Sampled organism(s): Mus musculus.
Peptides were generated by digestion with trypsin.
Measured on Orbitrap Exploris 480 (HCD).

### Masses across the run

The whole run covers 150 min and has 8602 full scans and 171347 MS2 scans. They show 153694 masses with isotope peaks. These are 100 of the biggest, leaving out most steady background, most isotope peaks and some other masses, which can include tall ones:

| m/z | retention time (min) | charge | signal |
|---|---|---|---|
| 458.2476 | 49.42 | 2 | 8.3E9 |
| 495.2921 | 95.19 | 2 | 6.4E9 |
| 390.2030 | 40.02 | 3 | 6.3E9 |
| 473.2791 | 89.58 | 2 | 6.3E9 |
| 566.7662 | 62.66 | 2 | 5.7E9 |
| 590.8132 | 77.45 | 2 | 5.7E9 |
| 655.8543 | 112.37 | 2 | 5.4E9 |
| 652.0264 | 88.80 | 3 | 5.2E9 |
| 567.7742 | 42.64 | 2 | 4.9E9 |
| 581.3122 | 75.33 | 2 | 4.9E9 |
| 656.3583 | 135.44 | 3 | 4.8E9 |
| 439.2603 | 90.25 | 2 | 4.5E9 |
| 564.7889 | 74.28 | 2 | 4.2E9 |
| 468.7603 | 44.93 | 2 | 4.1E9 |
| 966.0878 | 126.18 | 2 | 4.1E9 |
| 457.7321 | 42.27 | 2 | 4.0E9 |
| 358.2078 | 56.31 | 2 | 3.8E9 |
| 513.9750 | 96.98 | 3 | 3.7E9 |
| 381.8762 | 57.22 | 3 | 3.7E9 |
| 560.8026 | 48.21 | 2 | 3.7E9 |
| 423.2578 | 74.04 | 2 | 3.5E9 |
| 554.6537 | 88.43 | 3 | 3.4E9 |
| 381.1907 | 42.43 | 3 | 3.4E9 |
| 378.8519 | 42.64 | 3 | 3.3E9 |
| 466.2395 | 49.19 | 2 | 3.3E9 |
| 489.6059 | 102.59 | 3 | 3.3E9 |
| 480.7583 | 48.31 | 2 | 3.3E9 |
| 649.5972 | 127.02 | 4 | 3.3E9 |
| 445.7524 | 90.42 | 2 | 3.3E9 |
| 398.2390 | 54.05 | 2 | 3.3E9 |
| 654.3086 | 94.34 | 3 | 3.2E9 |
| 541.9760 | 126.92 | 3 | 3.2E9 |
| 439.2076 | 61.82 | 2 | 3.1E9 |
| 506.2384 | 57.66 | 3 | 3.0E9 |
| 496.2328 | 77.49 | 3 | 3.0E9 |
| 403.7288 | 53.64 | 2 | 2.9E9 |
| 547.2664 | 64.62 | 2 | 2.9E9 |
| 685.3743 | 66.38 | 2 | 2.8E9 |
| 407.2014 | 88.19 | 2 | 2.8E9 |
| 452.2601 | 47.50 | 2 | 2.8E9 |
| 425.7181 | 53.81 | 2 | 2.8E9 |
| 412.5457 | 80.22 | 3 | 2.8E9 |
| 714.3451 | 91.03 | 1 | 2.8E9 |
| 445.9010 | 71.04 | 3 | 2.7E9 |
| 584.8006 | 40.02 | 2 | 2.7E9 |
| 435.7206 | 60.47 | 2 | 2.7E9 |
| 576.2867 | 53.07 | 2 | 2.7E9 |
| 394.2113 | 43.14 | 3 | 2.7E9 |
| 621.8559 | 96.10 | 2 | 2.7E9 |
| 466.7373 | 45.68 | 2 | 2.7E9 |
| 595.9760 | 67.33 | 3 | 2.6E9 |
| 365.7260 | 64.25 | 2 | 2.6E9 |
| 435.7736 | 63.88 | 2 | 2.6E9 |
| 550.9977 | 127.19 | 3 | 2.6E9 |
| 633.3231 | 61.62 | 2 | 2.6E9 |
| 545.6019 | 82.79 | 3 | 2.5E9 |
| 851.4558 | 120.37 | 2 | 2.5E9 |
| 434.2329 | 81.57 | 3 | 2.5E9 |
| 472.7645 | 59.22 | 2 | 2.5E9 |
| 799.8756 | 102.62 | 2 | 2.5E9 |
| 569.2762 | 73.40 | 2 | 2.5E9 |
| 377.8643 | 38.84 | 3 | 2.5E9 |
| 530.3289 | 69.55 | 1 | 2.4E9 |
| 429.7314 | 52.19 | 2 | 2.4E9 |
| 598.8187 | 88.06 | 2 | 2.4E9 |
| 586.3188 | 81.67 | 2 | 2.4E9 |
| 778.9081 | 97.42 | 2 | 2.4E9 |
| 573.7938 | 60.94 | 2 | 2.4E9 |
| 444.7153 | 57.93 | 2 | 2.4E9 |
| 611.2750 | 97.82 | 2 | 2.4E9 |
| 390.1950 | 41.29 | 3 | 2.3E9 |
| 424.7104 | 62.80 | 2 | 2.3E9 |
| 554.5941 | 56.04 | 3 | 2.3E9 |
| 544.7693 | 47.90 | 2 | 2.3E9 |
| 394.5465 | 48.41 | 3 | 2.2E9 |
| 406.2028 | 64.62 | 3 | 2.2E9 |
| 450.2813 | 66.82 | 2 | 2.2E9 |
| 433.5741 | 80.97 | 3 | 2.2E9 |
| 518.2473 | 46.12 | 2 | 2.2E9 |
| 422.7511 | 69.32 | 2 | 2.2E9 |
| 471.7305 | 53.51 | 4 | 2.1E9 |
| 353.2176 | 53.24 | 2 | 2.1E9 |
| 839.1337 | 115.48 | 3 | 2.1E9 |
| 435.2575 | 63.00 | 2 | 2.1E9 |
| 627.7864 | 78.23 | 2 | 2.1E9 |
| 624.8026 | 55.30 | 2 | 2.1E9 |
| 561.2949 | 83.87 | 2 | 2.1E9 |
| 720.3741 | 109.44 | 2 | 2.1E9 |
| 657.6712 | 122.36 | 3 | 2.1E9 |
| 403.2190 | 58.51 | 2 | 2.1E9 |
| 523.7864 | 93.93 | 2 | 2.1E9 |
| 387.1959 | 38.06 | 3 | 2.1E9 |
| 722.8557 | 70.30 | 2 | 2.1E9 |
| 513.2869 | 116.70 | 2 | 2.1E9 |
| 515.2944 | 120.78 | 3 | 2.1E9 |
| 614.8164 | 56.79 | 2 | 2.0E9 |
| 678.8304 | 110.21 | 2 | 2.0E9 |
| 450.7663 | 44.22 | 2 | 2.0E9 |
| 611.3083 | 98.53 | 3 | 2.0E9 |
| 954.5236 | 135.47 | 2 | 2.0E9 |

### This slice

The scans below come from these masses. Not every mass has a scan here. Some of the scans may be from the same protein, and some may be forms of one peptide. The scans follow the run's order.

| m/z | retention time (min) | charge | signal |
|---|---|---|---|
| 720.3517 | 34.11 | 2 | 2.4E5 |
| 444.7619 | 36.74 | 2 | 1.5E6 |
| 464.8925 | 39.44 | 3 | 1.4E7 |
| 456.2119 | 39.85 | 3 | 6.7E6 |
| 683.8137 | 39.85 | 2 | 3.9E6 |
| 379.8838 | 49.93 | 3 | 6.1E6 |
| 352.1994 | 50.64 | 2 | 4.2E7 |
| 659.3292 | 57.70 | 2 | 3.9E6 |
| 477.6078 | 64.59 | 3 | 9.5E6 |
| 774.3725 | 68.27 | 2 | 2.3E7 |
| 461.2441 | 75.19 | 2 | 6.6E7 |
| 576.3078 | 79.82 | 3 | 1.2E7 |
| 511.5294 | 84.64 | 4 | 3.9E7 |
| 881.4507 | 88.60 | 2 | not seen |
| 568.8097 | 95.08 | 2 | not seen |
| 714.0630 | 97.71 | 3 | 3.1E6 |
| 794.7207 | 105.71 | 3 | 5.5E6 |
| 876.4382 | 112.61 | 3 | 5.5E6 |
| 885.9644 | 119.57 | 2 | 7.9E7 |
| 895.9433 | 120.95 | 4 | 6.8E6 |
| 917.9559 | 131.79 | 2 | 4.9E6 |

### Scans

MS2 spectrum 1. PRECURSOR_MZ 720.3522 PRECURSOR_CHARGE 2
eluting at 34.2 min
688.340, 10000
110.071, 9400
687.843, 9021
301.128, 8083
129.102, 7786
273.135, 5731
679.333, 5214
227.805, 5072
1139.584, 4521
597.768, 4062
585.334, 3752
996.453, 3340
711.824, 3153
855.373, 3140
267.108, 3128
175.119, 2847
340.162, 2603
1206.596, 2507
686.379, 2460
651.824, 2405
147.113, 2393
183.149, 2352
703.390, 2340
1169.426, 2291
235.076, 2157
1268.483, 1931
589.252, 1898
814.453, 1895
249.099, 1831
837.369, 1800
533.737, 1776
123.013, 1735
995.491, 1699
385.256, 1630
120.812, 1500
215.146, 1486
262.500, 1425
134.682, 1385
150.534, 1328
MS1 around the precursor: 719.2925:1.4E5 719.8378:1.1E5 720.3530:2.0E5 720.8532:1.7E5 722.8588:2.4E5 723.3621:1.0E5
Labelled peaks:
Imm-H	110.071
b2	301.128
y1-H2O	129.102
a2	273.135
y10	1139.584
b10 2+	597.768
y5	585.334
b7	855.373
int. PNQ	340.162
y6	686.379
y11 2+	651.824
y1	147.113
b10-NH3 2+	589.252
y7	814.453
b7-H2O	837.369
b9 2+	533.737
Best candidate: HYTSHQTPNQVK
Confidence: 99%

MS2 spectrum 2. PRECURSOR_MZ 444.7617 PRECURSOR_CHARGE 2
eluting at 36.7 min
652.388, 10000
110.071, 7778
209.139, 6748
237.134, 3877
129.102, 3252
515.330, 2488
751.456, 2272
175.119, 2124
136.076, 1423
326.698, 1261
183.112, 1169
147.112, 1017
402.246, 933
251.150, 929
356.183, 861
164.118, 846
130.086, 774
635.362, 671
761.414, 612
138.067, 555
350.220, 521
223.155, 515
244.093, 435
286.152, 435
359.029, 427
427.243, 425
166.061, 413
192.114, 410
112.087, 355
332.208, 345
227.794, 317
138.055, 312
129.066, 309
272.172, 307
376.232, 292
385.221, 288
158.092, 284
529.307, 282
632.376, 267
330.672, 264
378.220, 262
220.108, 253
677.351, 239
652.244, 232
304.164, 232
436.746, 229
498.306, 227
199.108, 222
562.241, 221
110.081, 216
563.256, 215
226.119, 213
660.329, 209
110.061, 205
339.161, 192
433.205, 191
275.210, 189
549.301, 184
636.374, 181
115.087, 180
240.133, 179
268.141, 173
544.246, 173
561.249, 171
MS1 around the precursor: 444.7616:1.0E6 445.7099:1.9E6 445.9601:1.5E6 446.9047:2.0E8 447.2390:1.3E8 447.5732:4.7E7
Labelled peaks:
y5	652.388
Imm-H	110.071
a2	209.139
b2	237.134
y4	515.330
y6	751.456
y1	175.119
y5 2+	326.698
y3	402.246
int. HL	251.150
b3-H2O	356.183
y5-NH3	635.362
int. VHL	350.220
int. HL-CO	223.155
y2-NH3	286.152
Imm-R-NH3	112.087
y6 2+	376.232
y3-NH3	385.221
y1-NH3	158.092
y4-NH3	498.306
Best candidate: HVHLVQR
Confidence: 99%

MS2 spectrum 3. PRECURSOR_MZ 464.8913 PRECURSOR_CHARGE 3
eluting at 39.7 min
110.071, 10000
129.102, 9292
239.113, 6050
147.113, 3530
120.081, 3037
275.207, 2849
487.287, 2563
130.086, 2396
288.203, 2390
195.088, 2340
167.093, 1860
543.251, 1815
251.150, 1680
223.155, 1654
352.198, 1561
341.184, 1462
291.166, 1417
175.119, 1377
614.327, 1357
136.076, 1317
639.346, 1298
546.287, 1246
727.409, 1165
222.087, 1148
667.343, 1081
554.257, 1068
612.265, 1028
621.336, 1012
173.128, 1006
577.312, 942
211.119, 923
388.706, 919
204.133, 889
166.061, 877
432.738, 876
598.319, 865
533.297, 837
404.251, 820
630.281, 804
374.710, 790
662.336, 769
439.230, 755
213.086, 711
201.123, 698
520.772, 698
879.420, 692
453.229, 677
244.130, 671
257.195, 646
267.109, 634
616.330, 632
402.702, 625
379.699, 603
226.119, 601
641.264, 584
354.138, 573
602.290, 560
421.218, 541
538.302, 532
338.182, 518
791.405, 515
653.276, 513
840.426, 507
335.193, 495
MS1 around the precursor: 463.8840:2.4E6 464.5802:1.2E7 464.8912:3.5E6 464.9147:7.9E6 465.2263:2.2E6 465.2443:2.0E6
Labelled peaks:
y1-H2O	129.102
y1	147.113
y1-NH3	130.086
b5	543.251
y3	291.166
b6-H2O	612.265
y2	204.133
y5	533.297
y4	404.251
b6	630.281
y6	662.336
a6	602.290
Best candidate: RPSSDSTEELSGK
Confidence: 99%
Probable second peptide in the scan: THLSLSHEPDKK (3+, m/z 464.58): b2 239.113, y2 275.207, b3 352.198, b4 439.230, y4 487.287, y5 616.330, b6 639.346, y7 840.426

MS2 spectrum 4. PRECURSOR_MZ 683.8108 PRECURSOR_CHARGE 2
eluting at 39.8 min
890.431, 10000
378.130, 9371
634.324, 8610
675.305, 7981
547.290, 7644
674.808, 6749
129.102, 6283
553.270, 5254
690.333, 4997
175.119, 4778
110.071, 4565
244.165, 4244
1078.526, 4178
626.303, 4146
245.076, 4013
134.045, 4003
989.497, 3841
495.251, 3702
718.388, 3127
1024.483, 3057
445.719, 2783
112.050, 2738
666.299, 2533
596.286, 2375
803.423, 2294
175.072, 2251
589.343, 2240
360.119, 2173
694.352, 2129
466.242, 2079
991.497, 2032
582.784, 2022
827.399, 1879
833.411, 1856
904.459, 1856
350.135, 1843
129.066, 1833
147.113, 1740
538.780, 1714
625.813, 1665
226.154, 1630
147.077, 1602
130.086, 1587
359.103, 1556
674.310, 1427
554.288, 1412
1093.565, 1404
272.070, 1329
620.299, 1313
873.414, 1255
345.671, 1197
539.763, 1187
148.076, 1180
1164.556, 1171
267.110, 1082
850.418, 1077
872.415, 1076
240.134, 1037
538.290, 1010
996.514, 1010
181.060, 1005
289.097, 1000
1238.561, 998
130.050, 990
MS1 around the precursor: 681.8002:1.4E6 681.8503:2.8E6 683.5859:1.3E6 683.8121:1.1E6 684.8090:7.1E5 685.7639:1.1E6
Labelled peaks:
precursor-NH3 2+	675.305
precursor-H2O 2+	674.808
y5	553.270
y6	690.333
y1	175.119
Imm-H	110.071
y10	1078.526
y7	803.423
y4	466.242
y9	991.497
y8	904.459
b3-NH3	359.103
b2-NH3	272.070
y6 2+	345.671
y10 2+	539.763
b2	289.097
y11	1238.561
Best candidate: QC[Carbamidomethyl]SSTLHSGAYR
Confidence: 99%

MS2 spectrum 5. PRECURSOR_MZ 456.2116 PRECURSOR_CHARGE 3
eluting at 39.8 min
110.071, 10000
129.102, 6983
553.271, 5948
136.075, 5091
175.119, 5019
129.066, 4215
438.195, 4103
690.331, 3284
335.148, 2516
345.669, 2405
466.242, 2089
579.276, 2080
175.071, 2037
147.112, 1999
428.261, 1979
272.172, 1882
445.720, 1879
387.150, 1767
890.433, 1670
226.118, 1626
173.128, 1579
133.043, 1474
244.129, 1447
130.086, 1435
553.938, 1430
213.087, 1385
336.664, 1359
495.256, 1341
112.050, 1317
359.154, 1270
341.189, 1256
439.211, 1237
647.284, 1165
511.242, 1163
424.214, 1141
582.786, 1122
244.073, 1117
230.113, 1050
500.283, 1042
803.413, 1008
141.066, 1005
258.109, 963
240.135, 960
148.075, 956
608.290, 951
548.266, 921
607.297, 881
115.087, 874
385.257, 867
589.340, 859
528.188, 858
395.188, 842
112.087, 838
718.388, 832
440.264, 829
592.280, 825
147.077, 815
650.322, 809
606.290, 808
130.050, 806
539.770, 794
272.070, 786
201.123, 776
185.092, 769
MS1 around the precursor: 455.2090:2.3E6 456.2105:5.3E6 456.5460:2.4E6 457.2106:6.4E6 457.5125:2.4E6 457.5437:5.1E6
Same neutral mass as scan 4, at another charge and at about the same time. Recurring here: that scan's y1, y4, y5, y6, y6 2+, y7 and y10 2+.
Labelled peaks:
Imm-H	110.071
y5	553.271
Imm-Y	136.075
y1	175.119
y6	690.331
y6 2+	345.669
y4	466.242
Imm-C(cam)	133.043
y6-H2O 2+	336.664
y7	803.413
Imm-R-NH3	112.087
y10 2+	539.770
b2-NH3	272.070
Best candidate: QC[Carbamidomethyl]SSTLHSGAYR
Confidence: 99%

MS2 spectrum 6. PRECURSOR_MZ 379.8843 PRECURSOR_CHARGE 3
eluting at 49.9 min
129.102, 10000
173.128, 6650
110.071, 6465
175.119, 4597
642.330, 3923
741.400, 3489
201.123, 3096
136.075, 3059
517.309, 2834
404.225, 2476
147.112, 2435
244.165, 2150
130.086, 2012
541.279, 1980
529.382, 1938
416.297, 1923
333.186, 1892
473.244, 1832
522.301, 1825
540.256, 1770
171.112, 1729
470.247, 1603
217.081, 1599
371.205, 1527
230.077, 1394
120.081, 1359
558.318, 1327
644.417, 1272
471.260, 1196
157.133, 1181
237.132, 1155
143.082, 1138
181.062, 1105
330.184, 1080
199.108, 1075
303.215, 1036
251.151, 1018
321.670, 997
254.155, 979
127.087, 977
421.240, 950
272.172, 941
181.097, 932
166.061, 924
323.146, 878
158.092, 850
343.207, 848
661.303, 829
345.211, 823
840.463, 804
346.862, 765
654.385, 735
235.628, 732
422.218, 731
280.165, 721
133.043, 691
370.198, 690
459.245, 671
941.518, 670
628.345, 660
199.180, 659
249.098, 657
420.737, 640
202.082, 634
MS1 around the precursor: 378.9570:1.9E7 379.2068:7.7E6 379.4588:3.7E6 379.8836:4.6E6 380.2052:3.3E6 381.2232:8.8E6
Labelled peaks:
Imm-H	110.071
y1	175.119
y6	642.330
y7	741.400
y5	541.279
y3	333.186
y4	470.247
y7 2+	371.205
y9 2+	471.260
y6 2+	321.670
y1-NH3	158.092
y8	840.463
y10 3+	346.862
y4 2+	235.628
b3-H2O	280.165
y9	941.518
y8 2+	420.737
Best candidate: VPTVVTAHTGR
Confidence: 99%

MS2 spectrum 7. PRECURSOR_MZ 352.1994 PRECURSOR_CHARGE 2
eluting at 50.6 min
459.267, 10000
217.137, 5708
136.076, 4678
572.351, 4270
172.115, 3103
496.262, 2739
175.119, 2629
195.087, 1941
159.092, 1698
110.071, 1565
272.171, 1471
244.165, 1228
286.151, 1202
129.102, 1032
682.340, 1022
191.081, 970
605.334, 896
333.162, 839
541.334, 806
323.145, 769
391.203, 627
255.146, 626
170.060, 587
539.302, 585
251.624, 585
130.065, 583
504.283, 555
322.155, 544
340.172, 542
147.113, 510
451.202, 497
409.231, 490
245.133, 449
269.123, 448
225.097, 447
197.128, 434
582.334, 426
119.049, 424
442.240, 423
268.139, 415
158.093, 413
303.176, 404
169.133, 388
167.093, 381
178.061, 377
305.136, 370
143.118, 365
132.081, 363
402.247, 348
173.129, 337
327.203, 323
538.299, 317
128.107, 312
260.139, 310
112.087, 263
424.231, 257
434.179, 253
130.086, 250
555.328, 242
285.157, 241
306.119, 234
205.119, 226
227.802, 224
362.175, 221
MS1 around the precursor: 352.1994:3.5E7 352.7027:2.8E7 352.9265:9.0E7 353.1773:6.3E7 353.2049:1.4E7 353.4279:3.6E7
Labelled peaks:
y5	459.267
a2	217.137
y6	572.351
y1	175.119
y3-NH3	286.151
b2	245.133
y5-NH3	442.240
y1-NH3	158.093
y3	303.176
int. LVGG	327.203
Imm-R-NH3	112.087
y6-NH3	555.328
int. VGGA	285.157
Best candidate: MLVGGAR
Confidence: 80%

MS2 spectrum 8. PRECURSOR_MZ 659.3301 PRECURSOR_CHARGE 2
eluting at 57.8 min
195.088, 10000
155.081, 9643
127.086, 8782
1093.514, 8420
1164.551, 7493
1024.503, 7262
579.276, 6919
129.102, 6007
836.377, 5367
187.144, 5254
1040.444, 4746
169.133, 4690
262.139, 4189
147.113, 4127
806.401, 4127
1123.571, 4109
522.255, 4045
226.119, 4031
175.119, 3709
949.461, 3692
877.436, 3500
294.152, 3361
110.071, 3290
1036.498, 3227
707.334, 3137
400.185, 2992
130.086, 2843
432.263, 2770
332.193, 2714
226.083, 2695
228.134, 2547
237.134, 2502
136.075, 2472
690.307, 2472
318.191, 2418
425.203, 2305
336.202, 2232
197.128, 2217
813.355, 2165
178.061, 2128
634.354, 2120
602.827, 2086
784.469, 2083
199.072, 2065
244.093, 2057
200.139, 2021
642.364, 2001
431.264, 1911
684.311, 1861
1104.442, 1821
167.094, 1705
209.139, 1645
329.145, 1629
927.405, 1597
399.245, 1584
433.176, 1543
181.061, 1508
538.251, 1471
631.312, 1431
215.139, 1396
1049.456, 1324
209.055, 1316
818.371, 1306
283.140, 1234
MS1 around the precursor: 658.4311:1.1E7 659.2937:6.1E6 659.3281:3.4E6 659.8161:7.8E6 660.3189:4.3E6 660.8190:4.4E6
Labelled peaks:
b2	195.088
y10	1024.503
y8	806.401
y11	1123.571
y1	175.119
y9	877.436
b3	294.152
Imm-H	110.071
y6	634.354
int. AGD	244.093
b7	684.311
a2	167.094
Best candidate: GHVFAGDVSSSVR
Confidence: 99%

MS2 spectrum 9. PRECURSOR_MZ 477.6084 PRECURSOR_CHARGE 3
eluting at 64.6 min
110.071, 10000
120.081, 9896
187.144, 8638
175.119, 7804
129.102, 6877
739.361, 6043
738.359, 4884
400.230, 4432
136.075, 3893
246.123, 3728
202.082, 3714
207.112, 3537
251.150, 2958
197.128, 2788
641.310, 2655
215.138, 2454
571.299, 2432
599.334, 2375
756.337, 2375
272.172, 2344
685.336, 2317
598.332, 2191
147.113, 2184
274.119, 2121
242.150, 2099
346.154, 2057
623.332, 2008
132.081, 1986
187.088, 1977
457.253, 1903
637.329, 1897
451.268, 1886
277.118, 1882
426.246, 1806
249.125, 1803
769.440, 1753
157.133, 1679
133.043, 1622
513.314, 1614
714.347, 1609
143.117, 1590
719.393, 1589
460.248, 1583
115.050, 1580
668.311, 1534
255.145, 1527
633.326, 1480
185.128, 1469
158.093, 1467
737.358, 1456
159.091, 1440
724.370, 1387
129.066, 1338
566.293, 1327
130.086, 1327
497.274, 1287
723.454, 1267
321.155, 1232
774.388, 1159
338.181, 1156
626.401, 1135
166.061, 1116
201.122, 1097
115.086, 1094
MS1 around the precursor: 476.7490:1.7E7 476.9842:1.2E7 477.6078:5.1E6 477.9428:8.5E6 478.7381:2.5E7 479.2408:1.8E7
Labelled peaks:
Imm-H	110.071
y1	175.119
y3	400.230
b5	637.329
y4	513.314
y1-NH3	158.093
y6	723.454
y5	626.401
Best candidate: HKELEAPLIPQR
Confidence: 98%

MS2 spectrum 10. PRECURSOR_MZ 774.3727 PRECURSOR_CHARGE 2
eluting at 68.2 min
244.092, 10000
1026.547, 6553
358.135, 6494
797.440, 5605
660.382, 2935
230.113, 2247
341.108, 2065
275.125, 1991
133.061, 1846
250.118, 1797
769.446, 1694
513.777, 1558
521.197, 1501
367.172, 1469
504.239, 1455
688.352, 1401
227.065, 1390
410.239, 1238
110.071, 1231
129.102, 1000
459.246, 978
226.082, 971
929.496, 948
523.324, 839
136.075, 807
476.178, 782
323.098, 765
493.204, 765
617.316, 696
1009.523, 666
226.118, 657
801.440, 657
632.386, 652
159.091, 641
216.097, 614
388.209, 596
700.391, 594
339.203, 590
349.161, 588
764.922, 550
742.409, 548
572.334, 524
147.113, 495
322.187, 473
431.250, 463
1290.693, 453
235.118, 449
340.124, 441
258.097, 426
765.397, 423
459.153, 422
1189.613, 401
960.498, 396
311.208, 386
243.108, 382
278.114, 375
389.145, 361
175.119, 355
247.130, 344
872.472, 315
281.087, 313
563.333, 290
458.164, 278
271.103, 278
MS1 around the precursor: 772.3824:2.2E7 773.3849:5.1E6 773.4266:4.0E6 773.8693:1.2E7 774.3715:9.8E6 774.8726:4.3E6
Labelled peaks: no ion series assigned
Best candidate: no peptide assigned

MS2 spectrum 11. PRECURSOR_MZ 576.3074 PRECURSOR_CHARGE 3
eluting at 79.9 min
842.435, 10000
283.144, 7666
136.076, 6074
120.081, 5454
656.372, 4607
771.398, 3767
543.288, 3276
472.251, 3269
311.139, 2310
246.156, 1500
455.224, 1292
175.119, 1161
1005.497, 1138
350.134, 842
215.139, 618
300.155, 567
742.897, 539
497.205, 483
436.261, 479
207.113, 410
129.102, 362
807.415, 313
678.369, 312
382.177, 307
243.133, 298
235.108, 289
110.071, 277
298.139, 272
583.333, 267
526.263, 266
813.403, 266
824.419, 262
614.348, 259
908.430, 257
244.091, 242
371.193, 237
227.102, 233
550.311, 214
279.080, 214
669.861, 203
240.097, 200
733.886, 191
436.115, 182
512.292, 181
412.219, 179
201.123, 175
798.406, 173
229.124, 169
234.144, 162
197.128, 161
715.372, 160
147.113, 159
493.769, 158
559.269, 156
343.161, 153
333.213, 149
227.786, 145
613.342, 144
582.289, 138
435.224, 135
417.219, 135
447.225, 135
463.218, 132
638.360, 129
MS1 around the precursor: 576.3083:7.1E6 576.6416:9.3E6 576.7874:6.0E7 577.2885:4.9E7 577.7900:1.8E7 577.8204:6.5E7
Labelled peaks:
y1	175.119
a2	215.139
y12 2+	742.897
y7 2+	436.261
y13 2+	807.415
y11 2+	678.369
b2	243.133
y10 2+	614.348
y9 2+	550.311
y11-NH3 2+	669.861
y12-H2O 2+	733.886
y13-H2O 2+	798.406
y8 2+	493.769
y5-NH3	613.342
Best candidate: LEEQQLDLQGELRR
Confidence: 90%
Probable second peptide in the scan: FYADLAPEAR (2+, m/z 576.79): y2 246.156, b2 311.139, b3 382.177, y4 472.251, b4 497.205, y5 543.288, y6 656.372, y7 771.398, y8 842.435, y9 1005.497

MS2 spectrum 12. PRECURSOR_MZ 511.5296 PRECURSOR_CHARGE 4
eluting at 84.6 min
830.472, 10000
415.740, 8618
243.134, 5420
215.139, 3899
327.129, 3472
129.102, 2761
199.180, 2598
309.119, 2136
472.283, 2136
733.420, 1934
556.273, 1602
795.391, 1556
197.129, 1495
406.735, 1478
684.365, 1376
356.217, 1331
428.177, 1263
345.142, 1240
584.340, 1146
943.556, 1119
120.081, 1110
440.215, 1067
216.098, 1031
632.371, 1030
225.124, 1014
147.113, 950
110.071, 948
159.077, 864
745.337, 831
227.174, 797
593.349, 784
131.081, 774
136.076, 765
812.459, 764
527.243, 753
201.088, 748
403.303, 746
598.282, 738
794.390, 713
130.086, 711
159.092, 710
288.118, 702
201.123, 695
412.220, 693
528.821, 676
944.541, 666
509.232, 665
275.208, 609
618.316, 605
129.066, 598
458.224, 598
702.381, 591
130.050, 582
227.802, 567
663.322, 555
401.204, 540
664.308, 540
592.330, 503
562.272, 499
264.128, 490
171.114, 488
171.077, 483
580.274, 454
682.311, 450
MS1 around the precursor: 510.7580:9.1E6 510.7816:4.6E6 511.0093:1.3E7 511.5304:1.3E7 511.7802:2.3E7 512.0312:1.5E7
Labelled peaks:
y7	830.472
y7 2+	415.740
int. EI	243.134
int. EI-CO	215.139
b3-H2O	327.129
y1-H2O	129.102
int. LL-CO	199.180
y8 2+	472.283
y6	733.420
int. PTNDK	556.273
y7-H2O 2+	406.735
int. PTNDKK	684.365
int. IEL	356.217
int. PTND	428.177
b3	345.142
y10-H2O 2+	584.340
y8	943.556
b4-H2O	440.215
int. SQ	216.098
y5	632.371
int. EI-H2O	225.124
y1	147.113
int. SA	159.077
b7	745.337
int. LL	227.174
y10 2+	593.349
int. SA-CO	131.081
y7-H2O	812.459
b5-H2O	527.243
int. AE	201.088
y3	403.303
b6-H2O	598.282
y1-NH3	130.086
int. SAE	288.118
int. IS	201.123
y9 2+	528.821
y2	275.208
b4	458.224
int. ISAE	401.204
Best candidate: ESQISAEIELLPTNDKKK
Confidence: 99%

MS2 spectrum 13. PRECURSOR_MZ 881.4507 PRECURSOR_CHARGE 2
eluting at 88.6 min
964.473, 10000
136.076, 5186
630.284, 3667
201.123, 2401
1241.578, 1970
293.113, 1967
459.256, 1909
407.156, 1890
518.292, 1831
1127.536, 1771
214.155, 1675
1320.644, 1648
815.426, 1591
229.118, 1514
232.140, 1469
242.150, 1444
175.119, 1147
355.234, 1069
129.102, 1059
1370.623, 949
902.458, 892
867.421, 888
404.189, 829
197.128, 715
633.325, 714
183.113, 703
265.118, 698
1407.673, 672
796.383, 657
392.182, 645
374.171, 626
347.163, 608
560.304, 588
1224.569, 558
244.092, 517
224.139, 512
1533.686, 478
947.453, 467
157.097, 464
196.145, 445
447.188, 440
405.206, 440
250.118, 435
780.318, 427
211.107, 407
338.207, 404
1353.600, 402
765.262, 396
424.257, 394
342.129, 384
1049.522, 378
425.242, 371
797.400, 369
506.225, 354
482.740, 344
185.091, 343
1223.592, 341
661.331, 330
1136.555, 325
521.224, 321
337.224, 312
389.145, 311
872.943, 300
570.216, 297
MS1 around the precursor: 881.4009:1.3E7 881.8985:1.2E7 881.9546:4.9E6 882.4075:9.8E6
Labelled peaks:
y4	459.256
a2	214.155
y13	1320.644
y8	815.426
b2	242.150
b3	355.234
y1-H2O	129.102
y9	902.458
y14	1407.673
y5	560.304
b2-H2O	224.139
b3-NH3	338.207
b4-H2O	424.257
y10	1049.522
b4-NH3	425.242
int. PSSFS	506.225
y12	1223.592
y11	1136.555
b3-H2O	337.224
precursor-NH3 2+	872.943
Best candidate: QLLSPSSFSPSATPSQK
Confidence: 99%

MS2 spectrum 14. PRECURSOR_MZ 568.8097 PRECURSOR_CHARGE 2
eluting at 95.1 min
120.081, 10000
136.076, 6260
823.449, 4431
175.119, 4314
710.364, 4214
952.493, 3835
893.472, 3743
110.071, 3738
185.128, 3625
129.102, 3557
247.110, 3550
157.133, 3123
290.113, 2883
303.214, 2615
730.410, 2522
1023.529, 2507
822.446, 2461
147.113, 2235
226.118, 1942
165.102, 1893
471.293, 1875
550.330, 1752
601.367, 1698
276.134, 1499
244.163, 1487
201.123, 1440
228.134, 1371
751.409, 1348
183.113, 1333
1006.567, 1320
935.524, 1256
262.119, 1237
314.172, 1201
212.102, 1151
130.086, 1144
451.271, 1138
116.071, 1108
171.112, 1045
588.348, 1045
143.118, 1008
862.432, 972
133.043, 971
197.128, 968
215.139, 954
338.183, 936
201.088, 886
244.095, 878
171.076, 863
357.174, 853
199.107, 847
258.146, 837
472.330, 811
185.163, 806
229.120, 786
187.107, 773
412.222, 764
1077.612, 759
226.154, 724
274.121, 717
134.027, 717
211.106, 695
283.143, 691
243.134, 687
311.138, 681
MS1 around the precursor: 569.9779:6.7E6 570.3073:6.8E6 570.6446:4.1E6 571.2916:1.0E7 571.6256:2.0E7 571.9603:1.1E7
Labelled peaks:
Imm-Y	136.076
y6	823.449
y1	175.119
y5	710.364
y7	952.493
b2	185.128
a2	157.133
y8	1023.529
y4	550.330
b3	314.172
y3	451.271
Imm-C(cam)	133.043
y2	338.183
Best candidate: LAELC[Carbamidomethyl]VLYR
Confidence: 99%

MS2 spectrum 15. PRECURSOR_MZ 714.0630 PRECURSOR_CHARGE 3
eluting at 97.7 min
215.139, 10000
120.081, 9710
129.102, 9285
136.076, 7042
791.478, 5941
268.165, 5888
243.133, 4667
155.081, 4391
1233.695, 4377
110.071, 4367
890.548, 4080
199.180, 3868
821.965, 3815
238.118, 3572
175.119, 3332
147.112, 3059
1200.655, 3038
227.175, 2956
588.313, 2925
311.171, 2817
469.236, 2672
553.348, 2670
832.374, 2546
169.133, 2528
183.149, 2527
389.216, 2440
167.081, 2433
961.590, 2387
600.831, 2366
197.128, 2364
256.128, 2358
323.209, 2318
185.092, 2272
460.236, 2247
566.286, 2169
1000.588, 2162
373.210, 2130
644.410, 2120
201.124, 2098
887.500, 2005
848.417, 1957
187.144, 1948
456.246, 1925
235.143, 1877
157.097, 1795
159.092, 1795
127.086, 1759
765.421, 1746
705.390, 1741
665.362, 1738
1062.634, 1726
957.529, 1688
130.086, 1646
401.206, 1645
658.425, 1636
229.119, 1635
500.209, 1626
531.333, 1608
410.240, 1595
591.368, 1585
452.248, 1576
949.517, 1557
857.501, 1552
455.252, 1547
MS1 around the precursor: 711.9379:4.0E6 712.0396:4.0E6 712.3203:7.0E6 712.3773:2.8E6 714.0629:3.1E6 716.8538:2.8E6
Labelled peaks:
a2	215.139
Imm-F	120.081
y1-H2O	129.102
y7	791.478
int. APV	268.165
b2	243.133
y12	1233.695
y8	890.548
y16 2+	821.965
int. PSA-H2O	238.118
y1	147.112
int. PVN	311.171
int. FLQ	389.216
y9	961.590
int. PSA	256.128
y6	644.410
y10	1062.634
y1-NH3	130.086
y5	531.333
int. PVNV	410.240
int. PSAPV	452.248
y19 2+	949.517
y17 2+	857.501
Best candidate: LEPSAPVNVGNTAVFLQAGKK
Confidence: 99%

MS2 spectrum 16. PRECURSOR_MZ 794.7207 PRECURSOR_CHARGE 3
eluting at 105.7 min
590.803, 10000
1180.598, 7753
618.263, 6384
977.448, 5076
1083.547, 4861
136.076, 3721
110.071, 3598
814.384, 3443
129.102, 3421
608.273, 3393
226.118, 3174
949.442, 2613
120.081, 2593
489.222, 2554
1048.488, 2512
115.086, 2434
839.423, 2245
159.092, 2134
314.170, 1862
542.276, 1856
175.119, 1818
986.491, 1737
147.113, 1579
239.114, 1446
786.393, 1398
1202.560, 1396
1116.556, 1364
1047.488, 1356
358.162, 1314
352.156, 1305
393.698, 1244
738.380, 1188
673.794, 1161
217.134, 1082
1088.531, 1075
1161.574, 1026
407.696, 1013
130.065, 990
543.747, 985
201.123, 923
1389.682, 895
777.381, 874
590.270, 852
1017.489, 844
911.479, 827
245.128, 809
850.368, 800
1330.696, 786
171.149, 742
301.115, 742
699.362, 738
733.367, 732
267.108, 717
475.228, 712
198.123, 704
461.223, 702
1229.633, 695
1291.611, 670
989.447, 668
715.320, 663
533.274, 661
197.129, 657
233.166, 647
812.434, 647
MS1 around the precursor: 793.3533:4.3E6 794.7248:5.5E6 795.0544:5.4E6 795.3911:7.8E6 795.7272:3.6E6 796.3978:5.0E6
Labelled peaks:
y10 2+	590.803
y10	1180.598
b5	618.263
b8	977.448
y9	1083.547
Imm-Y	136.076
Imm-H	110.071
b7	814.384
int. PQ	226.118
Imm-F	120.081
b4	489.222
y7	839.423
y9 2+	542.276
y1	175.119
y8	986.491
int. HE-CO	239.114
a7	786.393
b10	1202.560
b6 2+	358.162
y6	738.380
int. PF-CO	217.134
b7 2+	407.696
int. LS	201.123
a5	590.270
int. PF	245.128
int. HE	267.108
int. PQ-CO	198.123
a4	461.223
b6	715.320
y9-H2O 2+	533.274
int. PV	197.129
Best candidate: DVHHEPVYPQPPFTFSELSR
Confidence: 99%

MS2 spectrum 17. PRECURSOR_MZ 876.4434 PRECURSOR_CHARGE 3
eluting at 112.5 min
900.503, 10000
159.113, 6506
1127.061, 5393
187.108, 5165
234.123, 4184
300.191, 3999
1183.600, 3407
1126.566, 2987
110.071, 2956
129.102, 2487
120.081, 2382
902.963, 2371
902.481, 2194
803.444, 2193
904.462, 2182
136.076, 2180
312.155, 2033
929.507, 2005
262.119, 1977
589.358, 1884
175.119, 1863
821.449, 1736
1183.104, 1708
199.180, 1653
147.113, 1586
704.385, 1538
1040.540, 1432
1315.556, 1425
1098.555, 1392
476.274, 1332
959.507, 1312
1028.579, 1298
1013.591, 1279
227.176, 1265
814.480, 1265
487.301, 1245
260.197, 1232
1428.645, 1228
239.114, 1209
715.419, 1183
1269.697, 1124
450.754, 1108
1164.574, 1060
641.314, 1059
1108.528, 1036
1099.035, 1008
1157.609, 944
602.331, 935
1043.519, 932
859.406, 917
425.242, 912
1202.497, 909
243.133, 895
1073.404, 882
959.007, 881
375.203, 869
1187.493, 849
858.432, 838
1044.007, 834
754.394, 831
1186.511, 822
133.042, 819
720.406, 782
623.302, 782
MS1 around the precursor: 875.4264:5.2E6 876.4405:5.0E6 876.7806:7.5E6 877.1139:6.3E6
Labelled peaks:
y8	900.503
a2	159.113
b2	187.108
b3	300.191
Imm-H	110.071
y1-H2O	129.102
y7	803.444
Imm-Y	136.076
int. PVD	312.155
y5	589.358
int. IL-CO	199.180
y1	147.113
y6	704.385
y4	476.274
y9	1013.591
int. IL	227.176
y2	260.197
y12	1269.697
y8 2+	450.754
y21 2+	1164.574
int. PVDLSE	641.314
b10	1108.528
y20-H2O 2+	1099.035
y19 2+	1043.519
int. IPVD	425.242
int. LE	243.133
Best candidate: SVILEGDQEHSYGAQIPVDLSELK
Confidence: 99%

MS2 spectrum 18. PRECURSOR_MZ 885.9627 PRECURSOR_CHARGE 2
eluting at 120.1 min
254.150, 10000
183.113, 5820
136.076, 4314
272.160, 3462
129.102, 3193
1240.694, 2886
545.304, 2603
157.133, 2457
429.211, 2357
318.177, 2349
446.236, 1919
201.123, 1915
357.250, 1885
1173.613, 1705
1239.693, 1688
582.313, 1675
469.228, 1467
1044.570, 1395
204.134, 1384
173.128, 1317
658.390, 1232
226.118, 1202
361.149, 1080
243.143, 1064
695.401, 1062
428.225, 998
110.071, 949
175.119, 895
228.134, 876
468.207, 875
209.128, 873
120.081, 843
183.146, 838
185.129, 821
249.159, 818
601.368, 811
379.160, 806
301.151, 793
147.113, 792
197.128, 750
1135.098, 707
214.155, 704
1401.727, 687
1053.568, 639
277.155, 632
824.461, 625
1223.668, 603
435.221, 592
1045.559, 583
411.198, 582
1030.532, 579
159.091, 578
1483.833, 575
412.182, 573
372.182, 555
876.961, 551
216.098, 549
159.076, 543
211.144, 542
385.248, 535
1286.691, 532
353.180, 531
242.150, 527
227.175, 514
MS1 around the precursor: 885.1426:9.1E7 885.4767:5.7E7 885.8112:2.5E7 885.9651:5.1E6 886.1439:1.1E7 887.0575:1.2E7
Labelled peaks:
y10	1173.613
y9	1044.570
y1	175.119
b4-NH3	468.207
y5	601.368
a2	214.155
y12	1401.727
precursor-H2O 2+	876.961
y11	1286.691
b3-NH3	353.180
b2	242.150
Best candidate: QLQDIESQLDALELR
Confidence: 90%

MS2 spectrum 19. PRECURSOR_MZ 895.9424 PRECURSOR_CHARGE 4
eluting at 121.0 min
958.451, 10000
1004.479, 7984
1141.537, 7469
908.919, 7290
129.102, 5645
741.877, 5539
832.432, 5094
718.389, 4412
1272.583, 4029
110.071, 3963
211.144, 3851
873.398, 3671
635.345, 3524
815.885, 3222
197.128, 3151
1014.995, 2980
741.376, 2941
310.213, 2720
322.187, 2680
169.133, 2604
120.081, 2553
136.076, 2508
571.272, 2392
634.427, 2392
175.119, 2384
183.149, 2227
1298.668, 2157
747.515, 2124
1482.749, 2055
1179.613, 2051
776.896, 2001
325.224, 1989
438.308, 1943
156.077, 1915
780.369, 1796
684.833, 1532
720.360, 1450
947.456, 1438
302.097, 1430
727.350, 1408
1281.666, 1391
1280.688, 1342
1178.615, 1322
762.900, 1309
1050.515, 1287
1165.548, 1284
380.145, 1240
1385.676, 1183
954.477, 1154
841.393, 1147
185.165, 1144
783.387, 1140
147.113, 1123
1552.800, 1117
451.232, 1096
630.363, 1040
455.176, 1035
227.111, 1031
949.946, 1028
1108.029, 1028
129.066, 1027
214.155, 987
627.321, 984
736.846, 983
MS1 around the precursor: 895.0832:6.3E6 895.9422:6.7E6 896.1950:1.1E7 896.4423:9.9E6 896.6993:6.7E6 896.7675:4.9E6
Labelled peaks:
y18 2+	958.451
y9	1004.479
y10	1141.537
y17 2+	908.919
y7	832.432
y6	718.389
y11	1272.583
Imm-H	110.071
b2	211.144
y16 2+	873.398
y15 2+	815.885
int. PV	197.128
y19 2+	1014.995
b15 2+	741.376
b3	310.213
y2	322.187
int. PV-CO	169.133
Imm-F	120.081
y10 2+	571.272
b6	634.427
y1	175.119
a2	183.149
b7	747.515
b16 2+	776.896
int. PVK	325.224
b4	438.308
y14 2+	780.369
y8	947.456
int. DDA	302.097
y20 2+	1050.515
y22 2+	1165.548
y12	1385.676
b16	1552.800
y3	451.232
y18-NH3 2+	949.946
y21 2+	1108.029
y13 2+	736.846
Best candidate: LPVKPVIGGSSSEDDAIVADASSLMHGDNPGLEFR
Confidence: 99%

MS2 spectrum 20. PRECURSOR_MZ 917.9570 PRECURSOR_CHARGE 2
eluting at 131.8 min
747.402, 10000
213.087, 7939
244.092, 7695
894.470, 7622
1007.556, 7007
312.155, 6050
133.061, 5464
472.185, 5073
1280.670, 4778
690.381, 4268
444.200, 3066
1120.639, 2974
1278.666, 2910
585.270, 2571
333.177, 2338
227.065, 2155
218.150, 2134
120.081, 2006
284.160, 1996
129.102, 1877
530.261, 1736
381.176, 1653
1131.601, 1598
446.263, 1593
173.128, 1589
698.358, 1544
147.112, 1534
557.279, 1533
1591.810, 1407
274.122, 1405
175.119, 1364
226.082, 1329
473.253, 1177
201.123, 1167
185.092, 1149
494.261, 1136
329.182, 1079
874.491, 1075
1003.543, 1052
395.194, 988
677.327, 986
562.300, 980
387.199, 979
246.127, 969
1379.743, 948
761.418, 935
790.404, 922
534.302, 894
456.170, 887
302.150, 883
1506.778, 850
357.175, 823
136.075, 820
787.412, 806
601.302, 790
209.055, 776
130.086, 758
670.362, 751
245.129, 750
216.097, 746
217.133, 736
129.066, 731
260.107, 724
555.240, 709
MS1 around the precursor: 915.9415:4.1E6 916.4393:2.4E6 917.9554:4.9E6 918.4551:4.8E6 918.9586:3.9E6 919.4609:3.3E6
Labelled peaks:
y7	747.402
int. PD	213.087
b2	244.092
y8	894.470
y9	1007.556
int. PDV	312.155
int. PDVC[Carbamidomethyl]	472.185
y11	1280.670
y6	690.381
y10	1120.639
int. PDVC[Carbamidomethyl]I	585.270
y3	333.177
b2-NH3	227.065
y2	218.150
Imm-F	120.081
y1-H2O	129.102
y4	446.263
int. PDVC[Carbamidomethyl]IL	698.358
y1	147.112
y14	1591.810
int. C[Carbamidomethyl]I	274.122
b2-H2O	226.082
y2-NH3	201.123
int. PD-CO	185.092
int. C[Carbamidomethyl]I-CO	246.127
y12	1379.743
b4	456.170
int. FGP	302.150
y14-H2O 2+	787.412
y1-NH3	130.086
int. PF	245.129
a2	216.097
int. PF-CO	217.133
int. VC[Carbamidomethyl]	260.107
b5	555.240
Best candidate: DQPDVC[Carbamidomethyl]ILFGPFLDAK
Confidence: 99%

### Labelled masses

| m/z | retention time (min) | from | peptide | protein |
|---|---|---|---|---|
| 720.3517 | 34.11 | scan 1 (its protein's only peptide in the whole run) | HYTSHQTPNQVK | Mastl (rests on one peptide) |
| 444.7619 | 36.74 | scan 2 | HVHLVQR | Micall2 |
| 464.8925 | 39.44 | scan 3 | RPSSDSTEELSGK | Micall2 |
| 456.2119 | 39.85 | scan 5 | QC[Carbamidomethyl]SSTLHSGAYR | Micall2 |
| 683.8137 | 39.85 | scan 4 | QC[Carbamidomethyl]SSTLHSGAYR | Micall2 |
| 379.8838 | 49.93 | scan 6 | VPTVVTAHTGR | Micall2 |
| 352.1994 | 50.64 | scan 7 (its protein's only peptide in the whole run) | MLVGGAR (uncertain) | Uncharacterized protein (Q3UMK6), if the peptide is right (rests on one peptide) |
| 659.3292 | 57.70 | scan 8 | GHVFAGDVSSSVR | Adgrl2 |
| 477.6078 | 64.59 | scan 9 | HKELEAPLIPQR | Adgrl2 |
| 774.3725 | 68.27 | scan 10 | unassigned | - |
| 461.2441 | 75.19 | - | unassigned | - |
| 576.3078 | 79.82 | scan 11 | LEEQQLDLQGELRR | Micall2 |
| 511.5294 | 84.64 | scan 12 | ESQISAEIELLPTNDKKK | Ap2m1 |
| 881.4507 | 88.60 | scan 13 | QLLSPSSFSPSATPSQK | Pola2 |
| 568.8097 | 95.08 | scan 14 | LAELC[Carbamidomethyl]VLYR | Pola2 |
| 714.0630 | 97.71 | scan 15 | LEPSAPVNVGNTAVFLQAGKK | Micall2 |
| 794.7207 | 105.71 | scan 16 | DVHHEPVYPQPPFTFSELSR | Pola2 |
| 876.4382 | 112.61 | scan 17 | SVILEGDQEHSYGAQIPVDLSELK | Pola2 |
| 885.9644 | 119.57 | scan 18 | QLQDIESQLDALELR | Micall2 |
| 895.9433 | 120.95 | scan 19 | LPVKPVIGGSSSEDDAIVADASSLMHGDNPGLEFR | Adgrl2 |
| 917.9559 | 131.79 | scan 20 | DQPDVC[Carbamidomethyl]ILFGPFLDAK | Pola2 |

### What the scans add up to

- Scans 2, 3, 4, 5, 6, 11, 15 and 18: 7 peptides of MICAL-like protein 2 (Micall2, Q3TN34). These scans cover residues 120-132, 194-200, 217-228, 535-545, 634-654, 849-863 and 913-926 of its 1009 residues.
- Scans 8, 9 and 19: 3 peptides of Adhesion G protein-coupled receptor L2 (Adgrl2, Q8JZZ7). These scans cover residues 556-568 and 1313-1359 of its 1487 residues.
- Scans 13, 14, 16, 17 and 20: 5 peptides of DNA polymerase alpha subunit B (Pola2, P33611). These scans cover residues 27-35, 144-160, 269-292, 370-385 and 428-447 of its 600 residues.